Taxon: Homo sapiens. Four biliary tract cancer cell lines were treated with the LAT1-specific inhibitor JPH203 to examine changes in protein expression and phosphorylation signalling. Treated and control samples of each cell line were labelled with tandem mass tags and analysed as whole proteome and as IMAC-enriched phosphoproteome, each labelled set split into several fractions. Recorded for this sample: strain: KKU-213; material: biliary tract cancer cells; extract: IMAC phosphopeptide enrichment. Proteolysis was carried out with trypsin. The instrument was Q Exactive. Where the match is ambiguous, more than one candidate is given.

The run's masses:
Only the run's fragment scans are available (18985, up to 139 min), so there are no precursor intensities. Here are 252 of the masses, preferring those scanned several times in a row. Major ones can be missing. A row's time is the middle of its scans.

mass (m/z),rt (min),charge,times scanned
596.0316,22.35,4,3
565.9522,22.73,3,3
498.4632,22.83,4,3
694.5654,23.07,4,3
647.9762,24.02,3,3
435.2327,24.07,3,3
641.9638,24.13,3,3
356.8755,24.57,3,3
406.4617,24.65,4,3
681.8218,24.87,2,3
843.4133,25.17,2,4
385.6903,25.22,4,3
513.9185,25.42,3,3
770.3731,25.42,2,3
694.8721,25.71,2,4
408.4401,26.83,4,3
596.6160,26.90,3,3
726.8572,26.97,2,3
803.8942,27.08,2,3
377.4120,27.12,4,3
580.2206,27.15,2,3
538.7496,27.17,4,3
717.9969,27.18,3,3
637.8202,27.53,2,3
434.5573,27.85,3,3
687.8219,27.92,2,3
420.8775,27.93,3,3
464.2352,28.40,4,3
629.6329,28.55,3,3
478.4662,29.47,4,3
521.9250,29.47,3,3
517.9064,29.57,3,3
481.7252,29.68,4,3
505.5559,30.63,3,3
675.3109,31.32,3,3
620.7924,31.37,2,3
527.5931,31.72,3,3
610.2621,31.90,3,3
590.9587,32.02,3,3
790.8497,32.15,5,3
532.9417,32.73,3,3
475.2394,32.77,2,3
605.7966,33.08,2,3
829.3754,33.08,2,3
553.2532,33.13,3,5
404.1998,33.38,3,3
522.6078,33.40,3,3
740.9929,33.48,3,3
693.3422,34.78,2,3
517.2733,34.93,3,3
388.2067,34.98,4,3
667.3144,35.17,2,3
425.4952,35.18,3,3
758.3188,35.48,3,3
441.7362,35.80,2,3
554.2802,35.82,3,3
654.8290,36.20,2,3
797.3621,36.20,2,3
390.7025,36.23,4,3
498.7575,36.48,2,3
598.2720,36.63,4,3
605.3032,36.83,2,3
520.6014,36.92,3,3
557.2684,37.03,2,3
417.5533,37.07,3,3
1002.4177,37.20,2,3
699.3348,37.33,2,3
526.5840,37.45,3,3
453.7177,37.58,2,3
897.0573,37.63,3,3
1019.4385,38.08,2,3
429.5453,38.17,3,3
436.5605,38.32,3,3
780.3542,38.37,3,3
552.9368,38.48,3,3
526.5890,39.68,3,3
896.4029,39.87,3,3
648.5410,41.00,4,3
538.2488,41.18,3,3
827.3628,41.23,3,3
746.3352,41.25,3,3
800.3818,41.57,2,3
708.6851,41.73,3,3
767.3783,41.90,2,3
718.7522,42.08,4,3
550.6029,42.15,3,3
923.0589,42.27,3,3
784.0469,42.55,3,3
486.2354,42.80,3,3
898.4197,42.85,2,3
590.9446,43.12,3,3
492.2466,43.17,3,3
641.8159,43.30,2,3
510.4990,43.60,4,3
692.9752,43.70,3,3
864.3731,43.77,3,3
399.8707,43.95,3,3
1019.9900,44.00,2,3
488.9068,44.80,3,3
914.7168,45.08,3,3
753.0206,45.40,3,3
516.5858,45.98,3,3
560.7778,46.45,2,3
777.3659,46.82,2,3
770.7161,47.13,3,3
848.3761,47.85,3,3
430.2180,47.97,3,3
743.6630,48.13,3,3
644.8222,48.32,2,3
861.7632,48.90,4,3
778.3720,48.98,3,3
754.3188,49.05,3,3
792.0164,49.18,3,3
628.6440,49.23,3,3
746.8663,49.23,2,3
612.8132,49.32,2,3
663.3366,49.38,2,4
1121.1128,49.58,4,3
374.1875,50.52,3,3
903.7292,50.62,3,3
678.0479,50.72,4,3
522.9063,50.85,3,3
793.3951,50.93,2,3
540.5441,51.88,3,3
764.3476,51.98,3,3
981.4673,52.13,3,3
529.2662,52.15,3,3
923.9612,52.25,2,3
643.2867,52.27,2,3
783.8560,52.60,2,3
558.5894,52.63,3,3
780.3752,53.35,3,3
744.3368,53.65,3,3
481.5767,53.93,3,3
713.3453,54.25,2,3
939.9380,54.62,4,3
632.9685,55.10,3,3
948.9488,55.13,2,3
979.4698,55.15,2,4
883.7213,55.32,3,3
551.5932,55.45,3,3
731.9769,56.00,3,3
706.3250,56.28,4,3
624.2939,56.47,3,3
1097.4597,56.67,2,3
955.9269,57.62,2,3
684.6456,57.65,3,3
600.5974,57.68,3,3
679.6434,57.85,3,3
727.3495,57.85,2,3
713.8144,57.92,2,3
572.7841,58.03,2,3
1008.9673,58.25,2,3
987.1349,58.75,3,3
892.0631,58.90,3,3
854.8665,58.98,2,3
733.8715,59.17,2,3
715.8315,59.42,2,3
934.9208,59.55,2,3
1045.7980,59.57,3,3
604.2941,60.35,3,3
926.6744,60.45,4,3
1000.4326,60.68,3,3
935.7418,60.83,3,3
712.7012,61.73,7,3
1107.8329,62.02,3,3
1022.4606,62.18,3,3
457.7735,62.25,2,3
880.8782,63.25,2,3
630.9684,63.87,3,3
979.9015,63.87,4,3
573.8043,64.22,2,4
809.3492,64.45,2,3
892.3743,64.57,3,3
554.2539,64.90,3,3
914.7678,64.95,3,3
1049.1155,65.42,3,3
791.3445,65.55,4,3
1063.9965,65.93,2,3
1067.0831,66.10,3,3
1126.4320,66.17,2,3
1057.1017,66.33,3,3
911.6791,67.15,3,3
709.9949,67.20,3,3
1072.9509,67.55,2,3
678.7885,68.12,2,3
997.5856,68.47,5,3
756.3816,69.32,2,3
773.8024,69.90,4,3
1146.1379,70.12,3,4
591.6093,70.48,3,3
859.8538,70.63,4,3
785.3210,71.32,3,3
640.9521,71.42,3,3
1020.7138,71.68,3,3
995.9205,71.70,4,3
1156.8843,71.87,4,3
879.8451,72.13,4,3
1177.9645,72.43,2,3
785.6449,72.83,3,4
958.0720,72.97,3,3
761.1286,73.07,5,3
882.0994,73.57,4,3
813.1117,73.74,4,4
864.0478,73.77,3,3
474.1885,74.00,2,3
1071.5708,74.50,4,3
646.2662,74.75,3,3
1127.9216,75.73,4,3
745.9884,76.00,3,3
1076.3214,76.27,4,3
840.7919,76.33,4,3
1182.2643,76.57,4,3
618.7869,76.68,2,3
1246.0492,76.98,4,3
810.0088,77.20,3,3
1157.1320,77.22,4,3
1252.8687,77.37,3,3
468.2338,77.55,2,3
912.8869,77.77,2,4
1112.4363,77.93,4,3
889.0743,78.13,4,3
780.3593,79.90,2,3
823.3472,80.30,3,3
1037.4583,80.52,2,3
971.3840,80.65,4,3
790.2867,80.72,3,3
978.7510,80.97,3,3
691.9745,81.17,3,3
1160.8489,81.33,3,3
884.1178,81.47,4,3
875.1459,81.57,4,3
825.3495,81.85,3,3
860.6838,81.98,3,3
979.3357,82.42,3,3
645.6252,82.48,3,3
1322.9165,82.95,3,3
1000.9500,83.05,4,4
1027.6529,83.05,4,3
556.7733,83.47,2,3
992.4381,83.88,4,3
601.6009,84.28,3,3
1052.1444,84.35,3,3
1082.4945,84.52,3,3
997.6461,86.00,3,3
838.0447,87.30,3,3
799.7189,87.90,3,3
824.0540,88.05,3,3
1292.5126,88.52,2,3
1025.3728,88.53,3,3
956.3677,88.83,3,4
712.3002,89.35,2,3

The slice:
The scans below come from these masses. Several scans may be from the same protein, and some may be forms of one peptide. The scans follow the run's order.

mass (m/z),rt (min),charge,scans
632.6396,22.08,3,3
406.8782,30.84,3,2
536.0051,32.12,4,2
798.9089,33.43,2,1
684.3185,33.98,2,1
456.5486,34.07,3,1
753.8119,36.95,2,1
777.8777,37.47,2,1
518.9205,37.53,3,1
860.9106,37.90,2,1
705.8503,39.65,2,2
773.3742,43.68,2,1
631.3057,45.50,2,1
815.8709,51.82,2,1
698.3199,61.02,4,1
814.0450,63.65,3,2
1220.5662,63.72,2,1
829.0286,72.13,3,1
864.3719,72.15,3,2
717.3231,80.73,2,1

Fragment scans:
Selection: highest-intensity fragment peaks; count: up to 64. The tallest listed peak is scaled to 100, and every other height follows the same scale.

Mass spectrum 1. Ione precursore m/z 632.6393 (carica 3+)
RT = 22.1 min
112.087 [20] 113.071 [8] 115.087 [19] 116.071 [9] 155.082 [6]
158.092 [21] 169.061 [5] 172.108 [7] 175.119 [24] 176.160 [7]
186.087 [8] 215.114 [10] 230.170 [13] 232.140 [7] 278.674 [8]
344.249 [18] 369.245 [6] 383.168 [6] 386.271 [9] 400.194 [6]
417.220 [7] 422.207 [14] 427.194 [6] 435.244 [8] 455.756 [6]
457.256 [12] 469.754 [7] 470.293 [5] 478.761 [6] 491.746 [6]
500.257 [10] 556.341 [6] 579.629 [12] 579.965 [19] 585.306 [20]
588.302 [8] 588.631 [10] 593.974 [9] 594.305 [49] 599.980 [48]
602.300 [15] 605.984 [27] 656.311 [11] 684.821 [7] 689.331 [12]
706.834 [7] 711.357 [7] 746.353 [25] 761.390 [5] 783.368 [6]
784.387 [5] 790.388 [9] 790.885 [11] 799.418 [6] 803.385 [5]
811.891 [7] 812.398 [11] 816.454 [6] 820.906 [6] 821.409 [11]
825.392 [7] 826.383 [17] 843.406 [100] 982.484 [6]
Ions assigned: 175.119 -> y1 +R | 232.140 -> y2 +G | 417.220 -> y4 +GQ | 602.300 -> y6 +GQ | 689.331 -> y7 +S | 746.353 -> y8 +G | 843.406 -> y9 +P | 422.207 -> y9^2 | 500.257 -> y10^2 +R | 386.271 -> b1 +[+229.1629]-R | 158.092 -> y1-NH3 | 215.114 -> y2-NH3 | 400.194 -> y4-NH3 | 825.392 -> y9-H2O | 826.383 -> y9-NH3 | 982.484 -> y10-NH3 | 491.746 -> y10-NH3^2 | 656.311 -> y13-H3PO4^2 | 706.834 -> y14-H3PO4^2 | 470.293 -> b2-NH3 | 556.341 -> b3-H3PO4 | 278.674 -> b3-H3PO4^2 | 799.418 -> b5-H3PO4 | 599.980 -> precursor-H3PO4^3 | 155.082 -> int. PG | 186.087 -> int. GQ | 427.194 -> int. PGSGQ | 112.087 -> immonium R-NH3 | 230.170 -> tag ion
Possible peptides:
1) [+229.1629]-RTS[+79.9663]NERPGSGQGQGR, 85%
2) [+229.1629]-RT[+79.9663]SNERPGSGQGQGR, 10%
Protein: Smad nuclear-interacting protein 1 (SNIP1, Q8TAD8)

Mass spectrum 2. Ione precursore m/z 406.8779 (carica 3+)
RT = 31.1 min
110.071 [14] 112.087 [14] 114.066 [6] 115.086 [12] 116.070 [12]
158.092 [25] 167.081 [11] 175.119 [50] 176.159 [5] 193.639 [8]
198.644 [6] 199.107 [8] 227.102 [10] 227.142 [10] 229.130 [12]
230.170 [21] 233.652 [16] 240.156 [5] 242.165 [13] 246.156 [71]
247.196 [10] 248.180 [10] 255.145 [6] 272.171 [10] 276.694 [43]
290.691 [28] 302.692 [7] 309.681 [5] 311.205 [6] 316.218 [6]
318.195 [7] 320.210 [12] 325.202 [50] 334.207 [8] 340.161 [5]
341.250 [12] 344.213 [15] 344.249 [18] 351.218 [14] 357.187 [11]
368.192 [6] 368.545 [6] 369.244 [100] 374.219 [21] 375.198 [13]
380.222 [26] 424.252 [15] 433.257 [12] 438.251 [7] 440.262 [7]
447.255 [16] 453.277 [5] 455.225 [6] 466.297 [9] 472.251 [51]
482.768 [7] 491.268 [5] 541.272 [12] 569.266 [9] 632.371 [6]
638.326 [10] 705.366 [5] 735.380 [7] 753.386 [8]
Ions assigned: 175.119 -> y1 +R | 246.156 -> y2 +A | 375.198 -> y3 +E | 472.251 -> y4 +P | 193.639 -> b1^2 +[+229.1629]-R | 242.165 -> b2^2 +P | 290.691 -> b3^2 +P | 158.092 -> y1-NH3 | 229.130 -> y2-NH3 | 357.187 -> y3-H2O | 455.225 -> y4-NH3 | 541.272 -> y5-H3PO4 | 638.326 -> y6-H3PO4 | 735.380 -> y7-H3PO4 | 368.192 -> y7-H3PO4^2 | 466.297 -> b2-NH3 | 233.652 -> b2-NH3^2 | 325.202 -> b4-H3PO4^2 | 438.251 -> b6-H3PO4^2 | 374.219 -> precursor-H3PO4^3 | 199.107 -> int. PE-CO | 227.102 -> int. PE | 112.087 -> immonium R-NH3 | 230.170 -> tag ion
Possible peptides:
1) [+229.1629]-RPPS[+79.9663]PEAR, 99%
Protein: Metaxin-1 (MTX1, Q13505)

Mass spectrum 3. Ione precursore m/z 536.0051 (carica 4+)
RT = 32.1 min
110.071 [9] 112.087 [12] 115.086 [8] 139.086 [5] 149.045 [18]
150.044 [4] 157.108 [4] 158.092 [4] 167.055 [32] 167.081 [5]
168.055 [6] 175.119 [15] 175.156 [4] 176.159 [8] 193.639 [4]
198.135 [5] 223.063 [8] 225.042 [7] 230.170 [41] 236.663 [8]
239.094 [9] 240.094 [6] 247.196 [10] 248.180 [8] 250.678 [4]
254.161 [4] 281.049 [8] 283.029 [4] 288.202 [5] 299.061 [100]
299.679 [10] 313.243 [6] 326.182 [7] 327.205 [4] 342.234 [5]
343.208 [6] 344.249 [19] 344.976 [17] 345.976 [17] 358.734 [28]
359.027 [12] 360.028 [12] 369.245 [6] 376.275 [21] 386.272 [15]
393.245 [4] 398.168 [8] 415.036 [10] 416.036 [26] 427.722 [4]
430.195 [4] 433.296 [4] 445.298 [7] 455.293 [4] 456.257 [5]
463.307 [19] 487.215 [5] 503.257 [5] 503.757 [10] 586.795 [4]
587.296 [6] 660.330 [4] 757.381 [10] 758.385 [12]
Ions assigned: 175.119 -> y1 +R | 343.208 -> y3 +PA | 660.330 -> y6 +TSE | 757.381 -> y7 +P | 427.722 -> y8^2 +P | 386.272 -> b1 +[+229.1629]-R | 193.639 -> b1^2 | 299.679 -> b3^2 +PD | 157.108 -> y1-H2O | 158.092 -> y1-NH3 | 326.182 -> y3-NH3 | 503.257 -> b8-H3PO4^2 | 110.071 -> immonium H | 112.087 -> immonium R-NH3 | 230.170 -> tag ion
Possible peptides:
1) [+229.1629]-RPDHSGGS[+79.9663]PSPPTSEPAR, 70%
2) [+229.1629]-RPDHS[+79.9663]GGSPSPPTSEPAR, 15%
Protein: Smad nuclear-interacting protein 1 (SNIP1, Q8TAD8)

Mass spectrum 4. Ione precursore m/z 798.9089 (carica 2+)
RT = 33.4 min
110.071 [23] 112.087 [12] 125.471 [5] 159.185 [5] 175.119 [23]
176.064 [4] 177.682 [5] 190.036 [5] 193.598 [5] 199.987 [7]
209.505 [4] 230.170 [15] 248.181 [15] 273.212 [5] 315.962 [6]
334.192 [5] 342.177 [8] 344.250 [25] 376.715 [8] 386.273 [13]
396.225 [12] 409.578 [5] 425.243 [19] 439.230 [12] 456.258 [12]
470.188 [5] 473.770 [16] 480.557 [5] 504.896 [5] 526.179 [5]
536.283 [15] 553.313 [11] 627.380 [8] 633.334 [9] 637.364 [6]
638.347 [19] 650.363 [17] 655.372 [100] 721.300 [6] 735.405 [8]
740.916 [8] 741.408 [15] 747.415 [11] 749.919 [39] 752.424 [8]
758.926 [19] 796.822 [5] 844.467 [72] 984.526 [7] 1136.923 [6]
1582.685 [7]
Ions assigned: 175.119 -> y1 +R | 456.258 -> y4 +PPS | 553.313 -> y5 +P | 650.363 -> y6 +P | 747.415 -> y7 +P | 844.467 -> y8 +P | 386.273 -> b1 +[+229.1629]-R | 342.177 -> y3-NH3 | 439.230 -> y4-NH3 | 536.283 -> y5-NH3 | 633.334 -> y6-NH3 | 984.526 -> y10-H3PO4 | 655.372 -> b4-H3PO4 | 752.424 -> b5-H3PO4 | 425.243 -> b6-H3PO4^2 | 473.770 -> b7-H3PO4^2 | 749.919 -> precursor-H3PO4^2 | 112.087 -> immonium R-NH3 | 230.170 -> tag ion
Possible peptides:
1) [+229.1629]-REGT[+79.9663]PPPPPPSR, 99%
Protein: Nuclear receptor corepressor 2 (NCOR2, Q9Y618)

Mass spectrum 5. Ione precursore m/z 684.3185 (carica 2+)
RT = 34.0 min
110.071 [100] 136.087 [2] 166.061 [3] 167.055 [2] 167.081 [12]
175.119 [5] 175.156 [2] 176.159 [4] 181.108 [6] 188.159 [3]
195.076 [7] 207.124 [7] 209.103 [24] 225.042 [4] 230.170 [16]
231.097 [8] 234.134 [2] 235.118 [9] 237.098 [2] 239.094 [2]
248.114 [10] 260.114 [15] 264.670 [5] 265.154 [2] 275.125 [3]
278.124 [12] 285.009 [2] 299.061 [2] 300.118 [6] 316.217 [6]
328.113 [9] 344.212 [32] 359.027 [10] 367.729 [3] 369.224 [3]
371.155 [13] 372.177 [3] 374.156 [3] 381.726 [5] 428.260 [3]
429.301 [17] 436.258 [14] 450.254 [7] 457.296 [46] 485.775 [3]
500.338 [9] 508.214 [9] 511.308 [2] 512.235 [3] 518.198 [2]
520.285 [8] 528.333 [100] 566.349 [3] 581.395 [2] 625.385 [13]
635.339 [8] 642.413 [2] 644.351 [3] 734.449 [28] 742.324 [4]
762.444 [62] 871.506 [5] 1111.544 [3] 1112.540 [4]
Ions assigned: 231.097 -> y2 +PD | 344.212 -> b1 +[+229.1629]-N | 457.296 -> b2 +L | 528.333 -> b3 +A | 625.385 -> b4 +P | 762.444 -> b5 +H | 381.726 -> b5^2 | 450.254 -> b6^2 +H | 485.775 -> b7^2 +A | 300.118 -> y3-H3PO4 | 371.155 -> y4-H3PO4 | 508.214 -> y5-H3PO4 | 742.324 -> y7-H3PO4 | 511.308 -> b3-NH3 | 520.285 -> b8-H3PO4^2 | 316.217 -> a1 | 429.301 -> a2 | 500.338 -> a3 | 734.449 -> a5 | 181.108 -> int. HA-CO | 207.124 -> int. PH-CO | 209.103 -> int. HA | 235.118 -> int. PH | 275.125 -> int. HH | 372.177 -> int. PHH | 110.071 -> immonium H | 230.170 -> tag ion
Possible peptides:
1) [+229.1629]-NLAPHHAS[+79.9663]PD, 99%
Protein: Nuclear receptor corepressor 2 (NCOR2, Q9Y618)

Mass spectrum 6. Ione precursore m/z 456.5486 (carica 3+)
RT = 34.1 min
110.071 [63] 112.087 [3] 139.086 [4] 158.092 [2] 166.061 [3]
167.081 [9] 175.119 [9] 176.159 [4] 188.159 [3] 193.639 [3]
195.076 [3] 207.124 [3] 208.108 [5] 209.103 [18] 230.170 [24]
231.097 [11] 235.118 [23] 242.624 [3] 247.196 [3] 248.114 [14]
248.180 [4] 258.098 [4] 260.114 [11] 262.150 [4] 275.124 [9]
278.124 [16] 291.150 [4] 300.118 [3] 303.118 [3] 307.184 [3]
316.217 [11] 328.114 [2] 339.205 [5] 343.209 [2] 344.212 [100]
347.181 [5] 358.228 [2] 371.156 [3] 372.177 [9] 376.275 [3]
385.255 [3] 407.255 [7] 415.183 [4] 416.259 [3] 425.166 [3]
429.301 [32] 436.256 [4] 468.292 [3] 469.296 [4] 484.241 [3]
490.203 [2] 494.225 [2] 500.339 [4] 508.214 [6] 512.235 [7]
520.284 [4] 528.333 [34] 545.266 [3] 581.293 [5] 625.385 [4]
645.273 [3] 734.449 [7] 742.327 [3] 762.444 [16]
Same neutral mass as scan 5, at another charge and at about the same time. Recurring here: that scan's b1, b3, b4, b5 and y2.
Ions assigned: 231.097 -> y2 +PD | 344.212 -> b1 +[+229.1629]-N | 528.333 -> b3 +LA | 625.385 -> b4 +P | 762.444 -> b5 +H | 300.118 -> y3-H3PO4 | 371.156 -> y4-H3PO4 | 508.214 -> y5-H3PO4 | 645.273 -> y6-H3PO4 | 742.327 -> y7-H3PO4 | 520.284 -> b8-H3PO4^2 | 316.217 -> a1 | 429.301 -> a2 | 500.339 -> a3 | 734.449 -> a5 | 207.124 -> int. PH-CO | 209.103 -> int. HA | 235.118 -> int. PH | 275.124 -> int. HH | 372.177 -> int. PHH | 110.071 -> immonium H | 230.170 -> tag ion
Possible peptides:
1) [+229.1629]-NLAPHHAS[+79.9663]PD, 99%
Protein: Nuclear receptor corepressor 2 (NCOR2, Q9Y618)

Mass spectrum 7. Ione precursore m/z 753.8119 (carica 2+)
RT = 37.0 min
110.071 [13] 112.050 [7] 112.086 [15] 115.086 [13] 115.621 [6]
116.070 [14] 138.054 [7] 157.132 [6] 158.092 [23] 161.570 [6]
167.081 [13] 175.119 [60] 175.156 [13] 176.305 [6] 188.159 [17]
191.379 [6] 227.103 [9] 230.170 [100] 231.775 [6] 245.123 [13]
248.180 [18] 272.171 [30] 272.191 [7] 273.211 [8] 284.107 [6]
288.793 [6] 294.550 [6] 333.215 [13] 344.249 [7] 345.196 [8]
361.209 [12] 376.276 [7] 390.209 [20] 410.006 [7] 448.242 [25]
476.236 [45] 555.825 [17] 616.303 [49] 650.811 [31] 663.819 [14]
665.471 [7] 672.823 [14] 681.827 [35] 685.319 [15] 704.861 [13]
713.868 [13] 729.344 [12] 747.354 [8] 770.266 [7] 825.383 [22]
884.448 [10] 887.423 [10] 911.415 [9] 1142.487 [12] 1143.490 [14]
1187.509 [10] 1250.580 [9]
Ions assigned: 175.119 -> y1 +R | 390.209 -> y3 +QS | 616.303 -> y5 +PE | 361.209 -> b1 +[+229.1629]-M | 476.236 -> b2 +D | 158.092 -> y1-NH3 | 245.123 -> y2-NH3 | 685.319 -> y6-H3PO4 | 333.215 -> a1 | 448.242 -> a2 | 112.086 -> immonium R-NH3 | 230.170 -> tag ion
Possible peptides:
1) [+229.1629]-MDM[+15.9949]TS[+79.9663]PEQSR, 95%
Protein: Chromosome alignment-maintaining phosphoprotein 1 (CHAMP1, Q96JM3)

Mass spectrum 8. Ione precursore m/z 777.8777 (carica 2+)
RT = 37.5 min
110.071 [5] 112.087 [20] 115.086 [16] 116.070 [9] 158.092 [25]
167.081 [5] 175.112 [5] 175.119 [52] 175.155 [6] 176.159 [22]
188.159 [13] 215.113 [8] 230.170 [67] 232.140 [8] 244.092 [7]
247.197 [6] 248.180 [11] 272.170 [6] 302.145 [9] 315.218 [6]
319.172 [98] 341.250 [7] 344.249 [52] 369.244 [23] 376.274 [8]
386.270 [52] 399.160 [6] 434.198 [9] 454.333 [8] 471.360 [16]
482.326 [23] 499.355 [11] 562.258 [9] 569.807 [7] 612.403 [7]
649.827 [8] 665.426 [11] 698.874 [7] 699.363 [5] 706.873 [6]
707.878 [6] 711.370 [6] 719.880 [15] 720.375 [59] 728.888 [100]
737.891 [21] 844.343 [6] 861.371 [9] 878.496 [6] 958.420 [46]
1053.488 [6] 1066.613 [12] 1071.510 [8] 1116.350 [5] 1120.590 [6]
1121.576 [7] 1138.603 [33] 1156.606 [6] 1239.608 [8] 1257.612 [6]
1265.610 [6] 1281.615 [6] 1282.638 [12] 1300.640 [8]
Ions assigned: 175.119 -> y1 +R | 232.140 -> y2 +G | 319.172 -> y3 +S | 434.198 -> y4 +D | 562.258 -> y5 +Q | 386.270 -> b1 +[+229.1629]-R | 499.355 -> b2 +L | 158.092 -> y1-NH3 | 215.113 -> y2-NH3 | 302.145 -> y3-NH3 | 861.371 -> y8-H3PO4 | 958.420 -> y9-H3PO4 | 1071.510 -> y10-H3PO4 | 482.326 -> b2-NH3 | 665.426 -> b4-H3PO4 | 1138.603 -> b8-H3PO4 | 569.807 -> b8-H3PO4^2 | 471.360 -> a2 | 728.888 -> precursor-H3PO4^2 | 244.092 -> int. QD | 112.087 -> immonium R-NH3 | 230.170 -> tag ion
Possible peptides:
1) [+229.1629]-RLPS[+79.9663]TEQDSGR, 65%
2) [+229.1629]-RLPST[+79.9663]EQDSGR, 35%
Protein: Zinc finger protein 40 (HIVEP1, P15822)

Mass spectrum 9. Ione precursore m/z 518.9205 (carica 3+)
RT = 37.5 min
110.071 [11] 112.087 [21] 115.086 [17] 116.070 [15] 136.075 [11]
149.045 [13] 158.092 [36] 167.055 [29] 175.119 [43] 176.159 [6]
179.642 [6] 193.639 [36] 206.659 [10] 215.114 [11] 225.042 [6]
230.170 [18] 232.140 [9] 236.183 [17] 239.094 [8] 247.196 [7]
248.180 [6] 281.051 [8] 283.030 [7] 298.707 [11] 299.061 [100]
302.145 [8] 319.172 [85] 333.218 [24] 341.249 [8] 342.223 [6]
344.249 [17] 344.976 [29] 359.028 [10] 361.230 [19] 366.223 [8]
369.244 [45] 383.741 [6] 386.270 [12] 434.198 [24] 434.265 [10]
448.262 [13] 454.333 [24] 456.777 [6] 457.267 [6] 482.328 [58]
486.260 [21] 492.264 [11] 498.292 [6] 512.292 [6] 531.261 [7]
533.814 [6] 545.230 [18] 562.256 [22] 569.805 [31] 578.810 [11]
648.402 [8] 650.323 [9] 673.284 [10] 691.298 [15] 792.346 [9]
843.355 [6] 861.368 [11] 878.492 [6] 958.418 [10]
Ions assigned: 175.119 -> y1 +R | 232.140 -> y2 +G | 319.172 -> y3 +S | 434.198 -> y4 +D | 562.256 -> y5 +Q | 691.298 -> y6 +E | 792.346 -> y7 +T | 386.270 -> b1 +[+229.1629]-R | 193.639 -> b1^2 | 298.707 -> b3^2 +LP | 158.092 -> y1-NH3 | 215.114 -> y2-NH3 | 302.145 -> y3-NH3 | 545.230 -> y5-NH3 | 673.284 -> y6-H2O | 861.368 -> y8-H3PO4 | 958.418 -> y9-H3PO4 | 482.328 -> b2-NH3 | 333.218 -> b4-H3PO4^2 | 383.741 -> b5-H3PO4^2 | 448.262 -> b6-H3PO4^2 | 512.292 -> b7-H3PO4^2 | 569.805 -> b8-H3PO4^2 | 486.260 -> precursor-H3PO4^3 | 112.087 -> immonium R-NH3 | 230.170 -> tag ion
Possible peptides:
1) [+229.1629]-RLPS[+79.9663]TEQDSGR, 95%
Protein: Zinc finger protein 40 (HIVEP1, P15822)

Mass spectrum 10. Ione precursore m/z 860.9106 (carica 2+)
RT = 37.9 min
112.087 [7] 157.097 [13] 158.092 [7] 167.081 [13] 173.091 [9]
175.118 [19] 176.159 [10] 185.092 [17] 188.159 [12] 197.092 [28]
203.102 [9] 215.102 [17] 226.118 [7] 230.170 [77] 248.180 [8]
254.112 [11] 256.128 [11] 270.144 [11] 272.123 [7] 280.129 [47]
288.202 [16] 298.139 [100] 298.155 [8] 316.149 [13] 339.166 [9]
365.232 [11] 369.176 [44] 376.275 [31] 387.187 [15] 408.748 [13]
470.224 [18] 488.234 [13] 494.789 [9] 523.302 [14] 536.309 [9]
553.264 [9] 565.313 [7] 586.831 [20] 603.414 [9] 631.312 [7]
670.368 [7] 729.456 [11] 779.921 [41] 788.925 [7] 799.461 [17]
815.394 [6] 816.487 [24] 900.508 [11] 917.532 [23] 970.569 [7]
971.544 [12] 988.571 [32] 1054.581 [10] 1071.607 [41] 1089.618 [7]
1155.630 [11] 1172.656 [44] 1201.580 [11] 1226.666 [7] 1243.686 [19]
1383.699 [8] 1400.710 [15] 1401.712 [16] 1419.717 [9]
Ions assigned: 376.275 -> y1 +K[+229.1629] | 603.414 -> y3 +AR | 215.102 -> b2 +[+42.0106]-AT | 316.149 -> b3 +T | 387.187 -> b4 +A | 488.234 -> b5 +T | 729.456 -> y5-H3PO4 | 816.487 -> y6-H3PO4 | 917.532 -> y7-H3PO4 | 988.571 -> y8-H3PO4 | 494.789 -> y8-H3PO4^2 | 197.092 -> b2-H2O | 298.139 -> b3-H2O | 369.176 -> b4-H2O | 470.224 -> b5-H2O | 112.087 -> immonium R-NH3 | 230.170 -> tag ion
Possible peptides:
1) [+42.0106]-ATTATM[+15.9949]ATSGS[+79.9663]ARK[+229.1629], 95%
Protein: Eukaryotic initiation factor 4A-III (EIF4A3, P38919)

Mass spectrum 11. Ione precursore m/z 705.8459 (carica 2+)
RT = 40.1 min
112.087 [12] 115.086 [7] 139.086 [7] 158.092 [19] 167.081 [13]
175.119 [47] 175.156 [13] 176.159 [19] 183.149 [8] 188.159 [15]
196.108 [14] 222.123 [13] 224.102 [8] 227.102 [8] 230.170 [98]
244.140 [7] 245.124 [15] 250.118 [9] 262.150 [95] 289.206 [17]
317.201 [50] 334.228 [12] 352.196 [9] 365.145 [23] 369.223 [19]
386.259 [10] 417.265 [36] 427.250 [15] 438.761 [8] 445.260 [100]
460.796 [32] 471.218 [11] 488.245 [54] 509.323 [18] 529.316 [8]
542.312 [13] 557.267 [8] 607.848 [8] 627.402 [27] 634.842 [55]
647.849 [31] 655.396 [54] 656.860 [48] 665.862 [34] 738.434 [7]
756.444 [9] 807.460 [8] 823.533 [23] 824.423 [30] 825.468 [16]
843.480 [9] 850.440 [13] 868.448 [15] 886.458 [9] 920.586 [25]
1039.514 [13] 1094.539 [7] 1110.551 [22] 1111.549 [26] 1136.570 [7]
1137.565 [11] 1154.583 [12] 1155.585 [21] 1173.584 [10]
Ions assigned: 175.119 -> y1 +R | 262.150 -> y2 +S | 488.245 -> y4 +PE | 317.201 -> b1 +[+229.1629]-S | 445.260 -> b2 +Q | 542.312 -> b3 +P | 655.396 -> b4 +L | 756.444 -> b5 +T | 158.092 -> y1-NH3 | 244.140 -> y2-H2O | 245.124 -> y2-NH3 | 471.218 -> y4-NH3 | 557.267 -> y5-H3PO4 | 868.448 -> y8-H3PO4 | 427.250 -> b2-H2O | 738.434 -> b5-H2O | 825.468 -> b6-H3PO4 | 289.206 -> a1 | 417.265 -> a2 | 627.402 -> a4 | 656.860 -> precursor-H3PO4^2 | 227.102 -> int. PE | 112.087 -> immonium R-NH3 | 230.170 -> tag ion
Possible peptides:
1) [+229.1629]-SQPLTS[+79.9663]PESR, 99%
Protein: Utrophin (UTRN, P46939)

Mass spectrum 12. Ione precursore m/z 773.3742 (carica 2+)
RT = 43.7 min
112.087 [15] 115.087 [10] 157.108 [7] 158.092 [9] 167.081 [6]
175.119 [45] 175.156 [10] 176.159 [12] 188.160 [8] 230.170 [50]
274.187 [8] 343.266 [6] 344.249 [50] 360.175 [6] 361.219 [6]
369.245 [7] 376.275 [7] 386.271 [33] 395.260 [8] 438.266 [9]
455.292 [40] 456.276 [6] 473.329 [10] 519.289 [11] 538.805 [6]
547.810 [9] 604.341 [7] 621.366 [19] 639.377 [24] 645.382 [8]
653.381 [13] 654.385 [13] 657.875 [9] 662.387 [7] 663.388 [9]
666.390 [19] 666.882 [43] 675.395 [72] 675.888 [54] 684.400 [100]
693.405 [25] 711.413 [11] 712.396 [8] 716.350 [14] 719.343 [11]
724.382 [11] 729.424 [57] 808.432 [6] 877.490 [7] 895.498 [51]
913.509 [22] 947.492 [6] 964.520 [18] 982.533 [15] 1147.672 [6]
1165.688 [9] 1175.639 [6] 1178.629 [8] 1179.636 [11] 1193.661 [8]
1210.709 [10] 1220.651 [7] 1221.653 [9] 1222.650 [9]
Ions assigned: 175.119 -> y1 +R | 274.187 -> y2 +V | 361.219 -> y3 +S | 519.289 -> y5 +GT | 729.424 -> y7 +PL | 386.271 -> b1 +[+229.1629]-R | 157.108 -> y1-H2O | 158.092 -> y1-NH3 | 711.413 -> y7-H2O | 712.396 -> y7-NH3 | 895.498 -> y9-H3PO4 | 455.292 -> b2-H3PO4 | 719.343 -> b4-H3PO4 | 724.382 -> precursor-H3PO4^2 | 112.087 -> immonium R-NH3 | 230.170 -> tag ion
Possible peptides:
1) [+229.1629]-RS[+79.9663]PS[+79.9663]PLGTSVR, 98%
Protein: Pleckstrin homology-like domain family B member 2 (PHLDB2, Q86SQ0)

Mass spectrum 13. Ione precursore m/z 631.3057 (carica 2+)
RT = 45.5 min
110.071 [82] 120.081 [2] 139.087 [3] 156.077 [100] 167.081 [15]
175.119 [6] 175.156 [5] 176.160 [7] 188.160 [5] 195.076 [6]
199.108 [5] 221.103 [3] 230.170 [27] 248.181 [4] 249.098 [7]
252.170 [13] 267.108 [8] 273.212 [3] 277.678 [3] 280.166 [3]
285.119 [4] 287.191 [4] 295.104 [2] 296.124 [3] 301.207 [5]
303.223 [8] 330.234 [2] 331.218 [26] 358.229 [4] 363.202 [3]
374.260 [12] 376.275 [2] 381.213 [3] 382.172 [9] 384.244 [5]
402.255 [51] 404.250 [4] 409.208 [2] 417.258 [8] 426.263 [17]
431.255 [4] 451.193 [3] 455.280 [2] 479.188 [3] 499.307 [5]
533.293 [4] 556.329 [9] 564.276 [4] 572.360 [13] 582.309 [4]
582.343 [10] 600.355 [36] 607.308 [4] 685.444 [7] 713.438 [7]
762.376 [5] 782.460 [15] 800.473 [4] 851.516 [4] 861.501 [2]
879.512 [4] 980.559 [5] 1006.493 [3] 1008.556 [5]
Ions assigned: 156.077 -> y1 +H | 285.119 -> y2 +E | 382.172 -> y3 +P | 331.218 -> b1 +[+229.1629]-T | 402.255 -> b2 +A | 499.307 -> b3 +P | 600.355 -> b4 +T | 713.438 -> b5 +L | 267.108 -> y2-H2O | 451.193 -> y4-H3PO4 | 564.276 -> y5-H3PO4 | 762.376 -> y7-H3PO4 | 384.244 -> b2-H2O | 582.343 -> b4-H2O | 782.460 -> b6-H3PO4 | 879.512 -> b7-H3PO4 | 1008.556 -> b8-H3PO4 | 303.223 -> a1 | 374.260 -> a2 | 572.360 -> a4 | 685.444 -> a5 | 199.108 -> int. PT | 479.188 -> int. PTLS[+79.9663] | 110.071 -> immonium H | 230.170 -> tag ion
Possible peptides:
1) [+229.1629]-TAPTLS[+79.9663]PEH, 99%
Protein: Chromosome alignment-maintaining phosphoprotein 1 (CHAMP1, Q96JM3)

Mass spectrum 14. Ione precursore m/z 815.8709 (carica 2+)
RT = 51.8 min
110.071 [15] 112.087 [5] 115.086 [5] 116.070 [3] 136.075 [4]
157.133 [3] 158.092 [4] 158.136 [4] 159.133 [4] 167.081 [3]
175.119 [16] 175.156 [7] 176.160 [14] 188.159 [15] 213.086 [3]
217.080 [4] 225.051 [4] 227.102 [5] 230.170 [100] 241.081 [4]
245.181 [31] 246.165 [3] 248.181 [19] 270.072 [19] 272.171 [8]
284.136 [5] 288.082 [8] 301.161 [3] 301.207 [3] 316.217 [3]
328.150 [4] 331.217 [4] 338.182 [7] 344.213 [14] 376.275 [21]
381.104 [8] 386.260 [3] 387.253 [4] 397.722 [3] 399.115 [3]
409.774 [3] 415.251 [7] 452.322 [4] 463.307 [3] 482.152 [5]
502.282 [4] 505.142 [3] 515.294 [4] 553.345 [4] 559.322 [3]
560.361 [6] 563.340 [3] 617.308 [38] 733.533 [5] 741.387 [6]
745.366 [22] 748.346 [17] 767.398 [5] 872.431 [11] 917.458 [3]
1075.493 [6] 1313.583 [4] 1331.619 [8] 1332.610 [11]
Ions assigned: 175.119 -> y1 +R | 344.213 -> b1 +[+229.1629]-N | 415.251 -> b2 +A | 502.282 -> b3 +S | 617.308 -> b4 +D | 748.346 -> b5 +M | 1075.493 -> b8 +PET | 158.092 -> y1-NH3 | 559.322 -> y5-H3PO4 | 316.217 -> a1 | 387.253 -> a2 | 112.087 -> immonium R-NH3 | 230.170 -> tag ion
Possible peptides:
1) [+229.1629]-NASDMPETITS[+79.9663]R, 65%
2) [+229.1629]-NASDMPETIT[+79.9663]SR, 30%
Protein: Signal peptide peptidase (HM13, Q8TCT9)

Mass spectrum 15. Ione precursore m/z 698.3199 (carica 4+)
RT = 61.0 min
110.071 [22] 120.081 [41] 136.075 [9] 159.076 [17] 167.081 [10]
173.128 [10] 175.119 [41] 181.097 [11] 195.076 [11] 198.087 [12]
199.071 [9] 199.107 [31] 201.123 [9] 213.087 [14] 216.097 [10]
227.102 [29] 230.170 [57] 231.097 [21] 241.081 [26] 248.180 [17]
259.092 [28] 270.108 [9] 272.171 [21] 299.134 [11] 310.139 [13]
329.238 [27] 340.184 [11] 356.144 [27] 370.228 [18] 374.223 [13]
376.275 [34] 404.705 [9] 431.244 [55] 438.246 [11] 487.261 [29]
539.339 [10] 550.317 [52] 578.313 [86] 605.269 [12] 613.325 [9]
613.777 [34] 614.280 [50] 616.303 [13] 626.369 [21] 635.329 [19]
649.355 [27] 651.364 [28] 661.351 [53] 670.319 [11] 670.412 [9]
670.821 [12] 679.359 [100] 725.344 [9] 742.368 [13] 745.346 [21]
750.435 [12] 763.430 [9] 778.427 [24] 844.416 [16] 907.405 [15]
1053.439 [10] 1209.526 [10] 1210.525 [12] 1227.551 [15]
Ions assigned: 175.119 -> y1 +R | 374.223 -> b2 +[+229.1629]-GS | 431.244 -> b3 +G | 578.313 -> b4 +F | 679.359 -> b5 +T | 778.427 -> b6 +V | 370.228 -> y3-H2O | 742.368 -> y9-H3PO4 | 613.777 -> y13-H3PO4^2 | 670.319 -> y14-H3PO4^2 | 661.351 -> b5-H2O | 550.317 -> a4 | 651.364 -> a5 | 750.435 -> a6 | 198.087 -> int. TGG-H2O | 216.097 -> int. TGG | 340.184 -> int. ELP | 356.144 -> int. PEE | 120.081 -> immonium F | 230.170 -> tag ion | 614.280 -> y13-H3PO4^2+i | 670.821 -> y14-H3PO4^2+i
Possible peptides:
1) [+229.1629]-GSGFTVTGGTEELPEEEGGGGS[+79.9663]GGRR isolated at M+1, 90%
Protein: Mediator of RNA polymerase II transcription subunit 12 (MED12, Q93074)

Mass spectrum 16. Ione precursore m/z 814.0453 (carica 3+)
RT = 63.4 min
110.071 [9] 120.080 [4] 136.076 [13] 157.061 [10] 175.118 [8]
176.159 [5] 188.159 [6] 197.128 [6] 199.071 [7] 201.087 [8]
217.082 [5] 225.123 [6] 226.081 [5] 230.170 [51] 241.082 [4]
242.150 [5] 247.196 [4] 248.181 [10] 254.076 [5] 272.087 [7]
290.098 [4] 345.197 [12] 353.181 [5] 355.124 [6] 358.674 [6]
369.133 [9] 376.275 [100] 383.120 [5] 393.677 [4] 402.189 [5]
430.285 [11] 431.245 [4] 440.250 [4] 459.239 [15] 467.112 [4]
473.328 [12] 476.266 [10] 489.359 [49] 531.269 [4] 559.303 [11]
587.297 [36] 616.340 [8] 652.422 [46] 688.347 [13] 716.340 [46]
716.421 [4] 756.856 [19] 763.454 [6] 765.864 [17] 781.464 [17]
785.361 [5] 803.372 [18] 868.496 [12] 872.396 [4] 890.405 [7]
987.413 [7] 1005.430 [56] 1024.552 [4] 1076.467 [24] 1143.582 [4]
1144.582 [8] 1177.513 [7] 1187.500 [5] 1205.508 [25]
Ions assigned: 376.275 -> y1 +K[+229.1629] | 489.359 -> y2 +I | 652.422 -> y3 +Y | 781.464 -> y4 +E | 868.496 -> y5 +S | 345.197 -> b1 +[+229.1629]-D | 459.239 -> b2 +N | 587.297 -> b3 +Q | 716.340 -> b4 +E | 803.372 -> b5 +S | 890.405 -> b6 +S | 1005.430 -> b7 +D | 1076.467 -> b8 +A | 1205.508 -> b9 +E | 763.454 -> y4-H2O | 1024.552 -> y7-H3PO4 | 785.361 -> b5-H2O | 872.396 -> b6-H2O | 987.413 -> b7-H2O | 1187.500 -> b9-H2O | 431.245 -> a2 | 559.303 -> a3 | 688.347 -> a4 | 1177.513 -> a9 | 199.071 -> int. ES-H2O | 201.087 -> int. AE | 217.082 -> int. ES | 272.087 -> int. SSD-H2O | 290.098 -> int. SSD | 136.076 -> immonium Y | 230.170 -> tag ion
Possible peptides:
1) [+229.1629]-DNQESSDAELS[+79.9663]SSEYIK[+229.1629], 60%
2) [+229.1629]-DNQESSDAELSS[+79.9663]SEYIK[+229.1629], 35%
Protein: Chromosome alignment-maintaining phosphoprotein 1 (CHAMP1, Q96JM3)

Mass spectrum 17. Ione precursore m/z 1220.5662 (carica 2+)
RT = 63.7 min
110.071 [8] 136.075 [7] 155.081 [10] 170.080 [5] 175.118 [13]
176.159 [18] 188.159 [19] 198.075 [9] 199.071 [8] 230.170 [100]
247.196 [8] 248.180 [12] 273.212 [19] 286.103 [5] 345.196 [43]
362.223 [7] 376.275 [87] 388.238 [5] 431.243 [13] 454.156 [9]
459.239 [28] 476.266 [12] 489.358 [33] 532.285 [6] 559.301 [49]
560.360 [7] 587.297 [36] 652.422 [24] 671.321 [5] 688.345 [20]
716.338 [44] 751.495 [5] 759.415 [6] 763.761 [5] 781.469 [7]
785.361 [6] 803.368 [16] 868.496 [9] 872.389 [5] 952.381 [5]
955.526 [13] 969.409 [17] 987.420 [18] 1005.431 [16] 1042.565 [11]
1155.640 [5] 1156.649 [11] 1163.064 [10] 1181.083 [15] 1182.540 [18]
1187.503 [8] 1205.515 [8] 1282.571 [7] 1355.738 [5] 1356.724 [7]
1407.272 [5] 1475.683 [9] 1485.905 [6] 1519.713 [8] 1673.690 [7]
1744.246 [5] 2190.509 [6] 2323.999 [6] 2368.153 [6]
Ions assigned: 376.275 -> y1 +K[+229.1629] | 489.358 -> y2 +I | 652.422 -> y3 +Y | 781.469 -> y4 +E | 868.496 -> y5 +S | 955.526 -> y6 +S | 1042.565 -> y7 +S | 1155.640 -> y8 +L | 345.196 -> b1 +[+229.1629]-D | 459.239 -> b2 +N | 587.297 -> b3 +Q | 716.338 -> b4 +E | 803.368 -> b5 +S | 785.361 -> b5-H2O | 872.389 -> b6-H3PO4 | 987.420 -> b7-H3PO4 | 1187.503 -> b9-H3PO4 | 431.243 -> a2 | 559.301 -> a3 | 688.345 -> a4 | 136.075 -> immonium Y | 230.170 -> tag ion
Possible peptides:
1) [+229.1629]-DNQESS[+79.9663]DAELSSSEYIK[+229.1629], 95%
Protein: Chromosome alignment-maintaining phosphoprotein 1 (CHAMP1, Q96JM3)

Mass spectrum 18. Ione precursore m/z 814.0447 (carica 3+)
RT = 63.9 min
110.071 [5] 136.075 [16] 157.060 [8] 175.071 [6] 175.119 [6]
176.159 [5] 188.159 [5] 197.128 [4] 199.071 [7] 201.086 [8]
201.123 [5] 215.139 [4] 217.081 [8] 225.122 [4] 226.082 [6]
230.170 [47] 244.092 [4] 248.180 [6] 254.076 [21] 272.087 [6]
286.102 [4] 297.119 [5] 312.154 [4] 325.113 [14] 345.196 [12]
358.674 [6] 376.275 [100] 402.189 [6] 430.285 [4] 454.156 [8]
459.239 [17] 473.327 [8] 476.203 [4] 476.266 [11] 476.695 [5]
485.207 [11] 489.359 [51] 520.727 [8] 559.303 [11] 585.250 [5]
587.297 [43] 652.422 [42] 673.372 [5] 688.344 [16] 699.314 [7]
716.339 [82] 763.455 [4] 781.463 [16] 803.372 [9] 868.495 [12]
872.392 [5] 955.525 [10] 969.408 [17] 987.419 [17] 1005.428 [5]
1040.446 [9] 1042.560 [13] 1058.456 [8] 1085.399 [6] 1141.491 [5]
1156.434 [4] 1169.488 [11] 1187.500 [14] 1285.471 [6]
The same neutral mass as scan 17, in a different charge state and at about the same time. Shared peaks include scan 17's b5, y1, y2, y3, y4, y5, y6 and y7.
Ions assigned: 376.275 -> y1 +K[+229.1629] | 489.359 -> y2 +I | 652.422 -> y3 +Y | 781.463 -> y4 +E | 868.495 -> y5 +S | 955.525 -> y6 +S | 1042.560 -> y7 +S | 345.196 -> b1 +[+229.1629]-D | 459.239 -> b2 +N | 587.297 -> b3 +Q | 716.339 -> b4 +E | 803.372 -> b5 +S | 1085.399 -> b7 +S[+79.9663]D | 1156.434 -> b8 +A | 1285.471 -> b9 +E | 763.455 -> y4-H2O | 699.314 -> b4-NH3 | 872.392 -> b6-H3PO4 | 987.419 -> b7-H3PO4 | 1058.456 -> b8-H3PO4 | 1187.500 -> b9-H3PO4 | 559.303 -> a3 | 688.344 -> a4 | 157.060 -> int. SS-H2O | 175.071 -> int. SS | 199.071 -> int. ES-H2O | 201.086 -> int. AE | 201.123 -> int. LS | 217.081 -> int. ES | 136.075 -> immonium Y | 230.170 -> tag ion
Possible peptides:
1) [+229.1629]-DNQESS[+79.9663]DAELSSSEYIK[+229.1629], 98%
Protein: Chromosome alignment-maintaining phosphoprotein 1 (CHAMP1, Q96JM3)

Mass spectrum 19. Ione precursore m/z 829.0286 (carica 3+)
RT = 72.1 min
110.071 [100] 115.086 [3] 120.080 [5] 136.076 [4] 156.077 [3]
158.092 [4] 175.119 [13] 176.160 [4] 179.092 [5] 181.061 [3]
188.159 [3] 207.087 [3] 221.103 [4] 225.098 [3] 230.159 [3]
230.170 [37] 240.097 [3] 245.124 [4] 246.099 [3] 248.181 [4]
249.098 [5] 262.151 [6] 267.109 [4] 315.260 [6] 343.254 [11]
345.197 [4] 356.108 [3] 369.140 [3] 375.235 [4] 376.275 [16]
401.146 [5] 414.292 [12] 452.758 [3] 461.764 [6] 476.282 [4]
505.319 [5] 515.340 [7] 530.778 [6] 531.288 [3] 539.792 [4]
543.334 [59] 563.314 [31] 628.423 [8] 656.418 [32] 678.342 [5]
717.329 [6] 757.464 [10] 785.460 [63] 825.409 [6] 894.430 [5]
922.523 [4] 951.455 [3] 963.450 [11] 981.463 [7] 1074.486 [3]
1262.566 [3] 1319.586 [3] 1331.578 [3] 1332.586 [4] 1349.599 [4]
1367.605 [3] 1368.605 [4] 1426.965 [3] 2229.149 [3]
Ions assigned: 175.119 -> y1 +R | 262.151 -> y2 +S | 375.235 -> y3 +L | 476.282 -> y4 +T | 563.314 -> y5 +S | 678.342 -> y6 +D | 825.409 -> y7 +F | 343.254 -> b1 +[+229.1629]-L | 414.292 -> b2 +A | 543.334 -> b3 +E | 656.418 -> b4 +I | 785.460 -> b5 +E | 922.523 -> b6 +H | 461.764 -> b6^2 | 158.092 -> y1-NH3 | 245.124 -> y2-NH3 | 894.430 -> y8-H3PO4 | 981.463 -> y9-H3PO4 | 452.758 -> b6-H2O^2 | 539.792 -> b8-H3PO4^2 | 315.260 -> a1 | 515.340 -> a3 | 628.423 -> a4 | 757.464 -> a5 | 249.098 -> int. EH-H2O | 267.109 -> int. EH | 110.071 -> immonium H | 120.080 -> immonium F | 230.170 -> tag ion
Possible peptides:
1) [+229.1629]-LAEIEHS[+79.9663]STESS[+79.9663]FDSTLSR, 40%
2) [+229.1629]-LAEIEHSS[+79.9663]TESS[+79.9663]FDSTLSR, 35%
3) [+229.1629]-LAEIEHS[+79.9663]STES[+79.9663]SFDSTLSR, 10%
4) [+229.1629]-LAEIEHSS[+79.9663]TES[+79.9663]SFDSTLSR, 5%
Protein: Zinc finger protein 40 (HIVEP1, P15822)

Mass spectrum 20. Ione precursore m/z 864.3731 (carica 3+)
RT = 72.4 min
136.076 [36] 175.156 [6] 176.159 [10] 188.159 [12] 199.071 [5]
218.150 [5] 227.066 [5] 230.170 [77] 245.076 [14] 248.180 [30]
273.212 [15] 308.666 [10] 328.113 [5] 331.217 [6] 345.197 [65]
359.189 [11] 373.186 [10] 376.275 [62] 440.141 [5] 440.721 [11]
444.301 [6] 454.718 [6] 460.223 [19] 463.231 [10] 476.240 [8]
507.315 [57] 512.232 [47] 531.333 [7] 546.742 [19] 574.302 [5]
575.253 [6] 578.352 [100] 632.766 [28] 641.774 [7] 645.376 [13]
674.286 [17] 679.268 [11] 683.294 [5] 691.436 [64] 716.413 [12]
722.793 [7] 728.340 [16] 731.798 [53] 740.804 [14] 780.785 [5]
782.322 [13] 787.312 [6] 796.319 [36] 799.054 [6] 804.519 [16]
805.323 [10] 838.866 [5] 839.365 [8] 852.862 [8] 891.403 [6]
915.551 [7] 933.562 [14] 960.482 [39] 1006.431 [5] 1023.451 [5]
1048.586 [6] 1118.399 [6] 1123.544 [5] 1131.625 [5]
Ions assigned: 376.275 -> y1 +K[+229.1629] | 507.315 -> y2 +M | 578.352 -> y3 +A | 691.436 -> y4 +I | 804.519 -> y5 +I | 933.562 -> y6 +E | 1048.586 -> y7 +D | 345.197 -> b1 +[+229.1629]-N[+0.9840] | 460.223 -> b2 +D | 308.666 -> b3^2 +R | 373.186 -> b4^2 +E | 915.551 -> y6-H2O | 1131.625 -> y8-H3PO4 | 728.340 -> b4-NH3 | 780.785 -> b11-H3PO4^2 | 227.066 -> int. DE-H2O | 245.076 -> int. DE | 136.076 -> immonium Y | 230.170 -> tag ion
Possible peptides:
1) [+229.1629]-N[+0.9840]DREY[+79.9663]DSGDT[+79.9663]DEIIAMK[+229.1629], 90%
Protein: Nucleolar protein 8 (NOL8, Q76FK4)

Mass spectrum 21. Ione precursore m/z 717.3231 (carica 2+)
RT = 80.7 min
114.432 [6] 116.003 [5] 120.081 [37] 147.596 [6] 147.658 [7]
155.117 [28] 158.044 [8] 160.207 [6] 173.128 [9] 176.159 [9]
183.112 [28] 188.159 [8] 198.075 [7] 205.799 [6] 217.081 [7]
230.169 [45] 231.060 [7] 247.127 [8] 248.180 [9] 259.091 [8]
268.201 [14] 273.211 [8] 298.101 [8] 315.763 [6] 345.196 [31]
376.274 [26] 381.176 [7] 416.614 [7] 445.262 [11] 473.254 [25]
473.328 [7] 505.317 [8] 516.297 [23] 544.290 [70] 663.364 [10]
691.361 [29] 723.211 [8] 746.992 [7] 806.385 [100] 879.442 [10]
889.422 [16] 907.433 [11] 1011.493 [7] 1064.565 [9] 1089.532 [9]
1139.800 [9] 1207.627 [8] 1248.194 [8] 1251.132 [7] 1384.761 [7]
Ions assigned: 247.127 -> y2 +LD | 345.196 -> b1 +[+229.1629]-D | 473.254 -> b2 +Q | 544.290 -> b3 +A | 691.361 -> b4 +F | 806.385 -> b5 +D | 907.433 -> b6 +T | 889.422 -> b6-H2O | 1089.532 -> b8-H3PO4 | 445.262 -> a2 | 516.297 -> a3 | 663.364 -> a4 | 879.442 -> a6 | 217.081 -> int. DT | 120.081 -> immonium F | 230.169 -> tag ion
Possible peptides:
1) [+229.1629]-DQAFDTLS[+79.9663]LD, 98%
Protein: Pleckstrin homology-like domain family B member 2 (PHLDB2, Q86SQ0)

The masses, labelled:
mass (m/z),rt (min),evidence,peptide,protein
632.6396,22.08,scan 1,[+229.1629]-RTS[+79.9663]NERPGSGQGQGR (site uncertain),SNIP1
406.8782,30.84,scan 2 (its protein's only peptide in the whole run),[+229.1629]-RPPS[+79.9663]PEAR,MTX1 (rests on one peptide)
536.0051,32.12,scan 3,[+229.1629]-RPDHSGGS[+79.9663]PSPPTSEPAR (site uncertain),SNIP1
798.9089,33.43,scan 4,[+229.1629]-REGT[+79.9663]PPPPPPSR,NCOR2
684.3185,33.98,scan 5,[+229.1629]-NLAPHHAS[+79.9663]PD,NCOR2
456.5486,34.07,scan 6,[+229.1629]-NLAPHHAS[+79.9663]PD,NCOR2
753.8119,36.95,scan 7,[+229.1629]-MDM[+15.9949]TS[+79.9663]PEQSR,CHAMP1
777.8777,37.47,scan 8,[+229.1629]-RLPS[+79.9663]TEQDSGR (site uncertain),HIVEP1
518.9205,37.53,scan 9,[+229.1629]-RLPS[+79.9663]TEQDSGR,HIVEP1
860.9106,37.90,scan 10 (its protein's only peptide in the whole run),[+42.0106]-ATTATM[+15.9949]ATSGS[+79.9663]ARK[+229.1629],EIF4A3 (rests on one peptide)
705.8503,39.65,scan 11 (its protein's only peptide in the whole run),[+229.1629]-SQPLTS[+79.9663]PESR,UTRN (rests on one peptide)
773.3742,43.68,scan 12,[+229.1629]-RS[+79.9663]PS[+79.9663]PLGTSVR,PHLDB2
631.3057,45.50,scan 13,[+229.1629]-TAPTLS[+79.9663]PEH,CHAMP1
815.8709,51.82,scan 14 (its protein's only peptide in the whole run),[+229.1629]-NASDMPETITS[+79.9663]R (site uncertain),HM13 (rests on one peptide)
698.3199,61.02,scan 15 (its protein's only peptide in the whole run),[+229.1629]-GSGFTVTGGTEELPEEEGGGGS[+79.9663]GGRR isolated at M+1,MED12 (rests on one peptide)
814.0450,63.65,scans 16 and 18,[+229.1629]-DNQESS[+79.9663]DAELSSSEYIK[+229.1629],CHAMP1
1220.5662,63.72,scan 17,[+229.1629]-DNQESS[+79.9663]DAELSSSEYIK[+229.1629],CHAMP1
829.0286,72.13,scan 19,[+229.1629]-LAEIEHS[+79.9663]STESS[+79.9663]FDSTLSR (site uncertain),HIVEP1
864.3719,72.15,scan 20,[+229.1629]-N[+0.9840]DREY[+79.9663]DSGDT[+79.9663]DEIIAMK[+229.1629],NOL8
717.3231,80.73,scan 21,[+229.1629]-DQAFDTLS[+79.9663]LD,PHLDB2

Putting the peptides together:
- Scans 1 and 3: 2 peptides of Smad nuclear-interacting protein 1 (SNIP1, Q8TAD8). These scans cover residues 45-62 and 151-165 of its 396 residues.
- Scans 4, 5 and 6: 2 peptides of Nuclear receptor corepressor 2 (NCOR2, Q9Y618). These scans cover residues 1380-1391 and 1998-2007 of its 2514 residues.
- Scans 7, 13, 16, 17 and 18: 3 peptides of Chromosome alignment-maintaining phosphoprotein 1 (CHAMP1, Q96JM3). These scans cover residues 400-408, 622-638 and 671-680 of its 812 residues.
- Scans 8, 9 and 19: 2 peptides of Zinc finger protein 40 (HIVEP1, P15822). These scans cover residues 695-705 and 1286-1304 of its 2718 residues.
- Scans 12 and 21: 2 peptides of Pleckstrin homology-like domain family B member 2 (PHLDB2, Q86SQ0). These scans cover residues 70-80 and 998-1007 of its 1253 residues.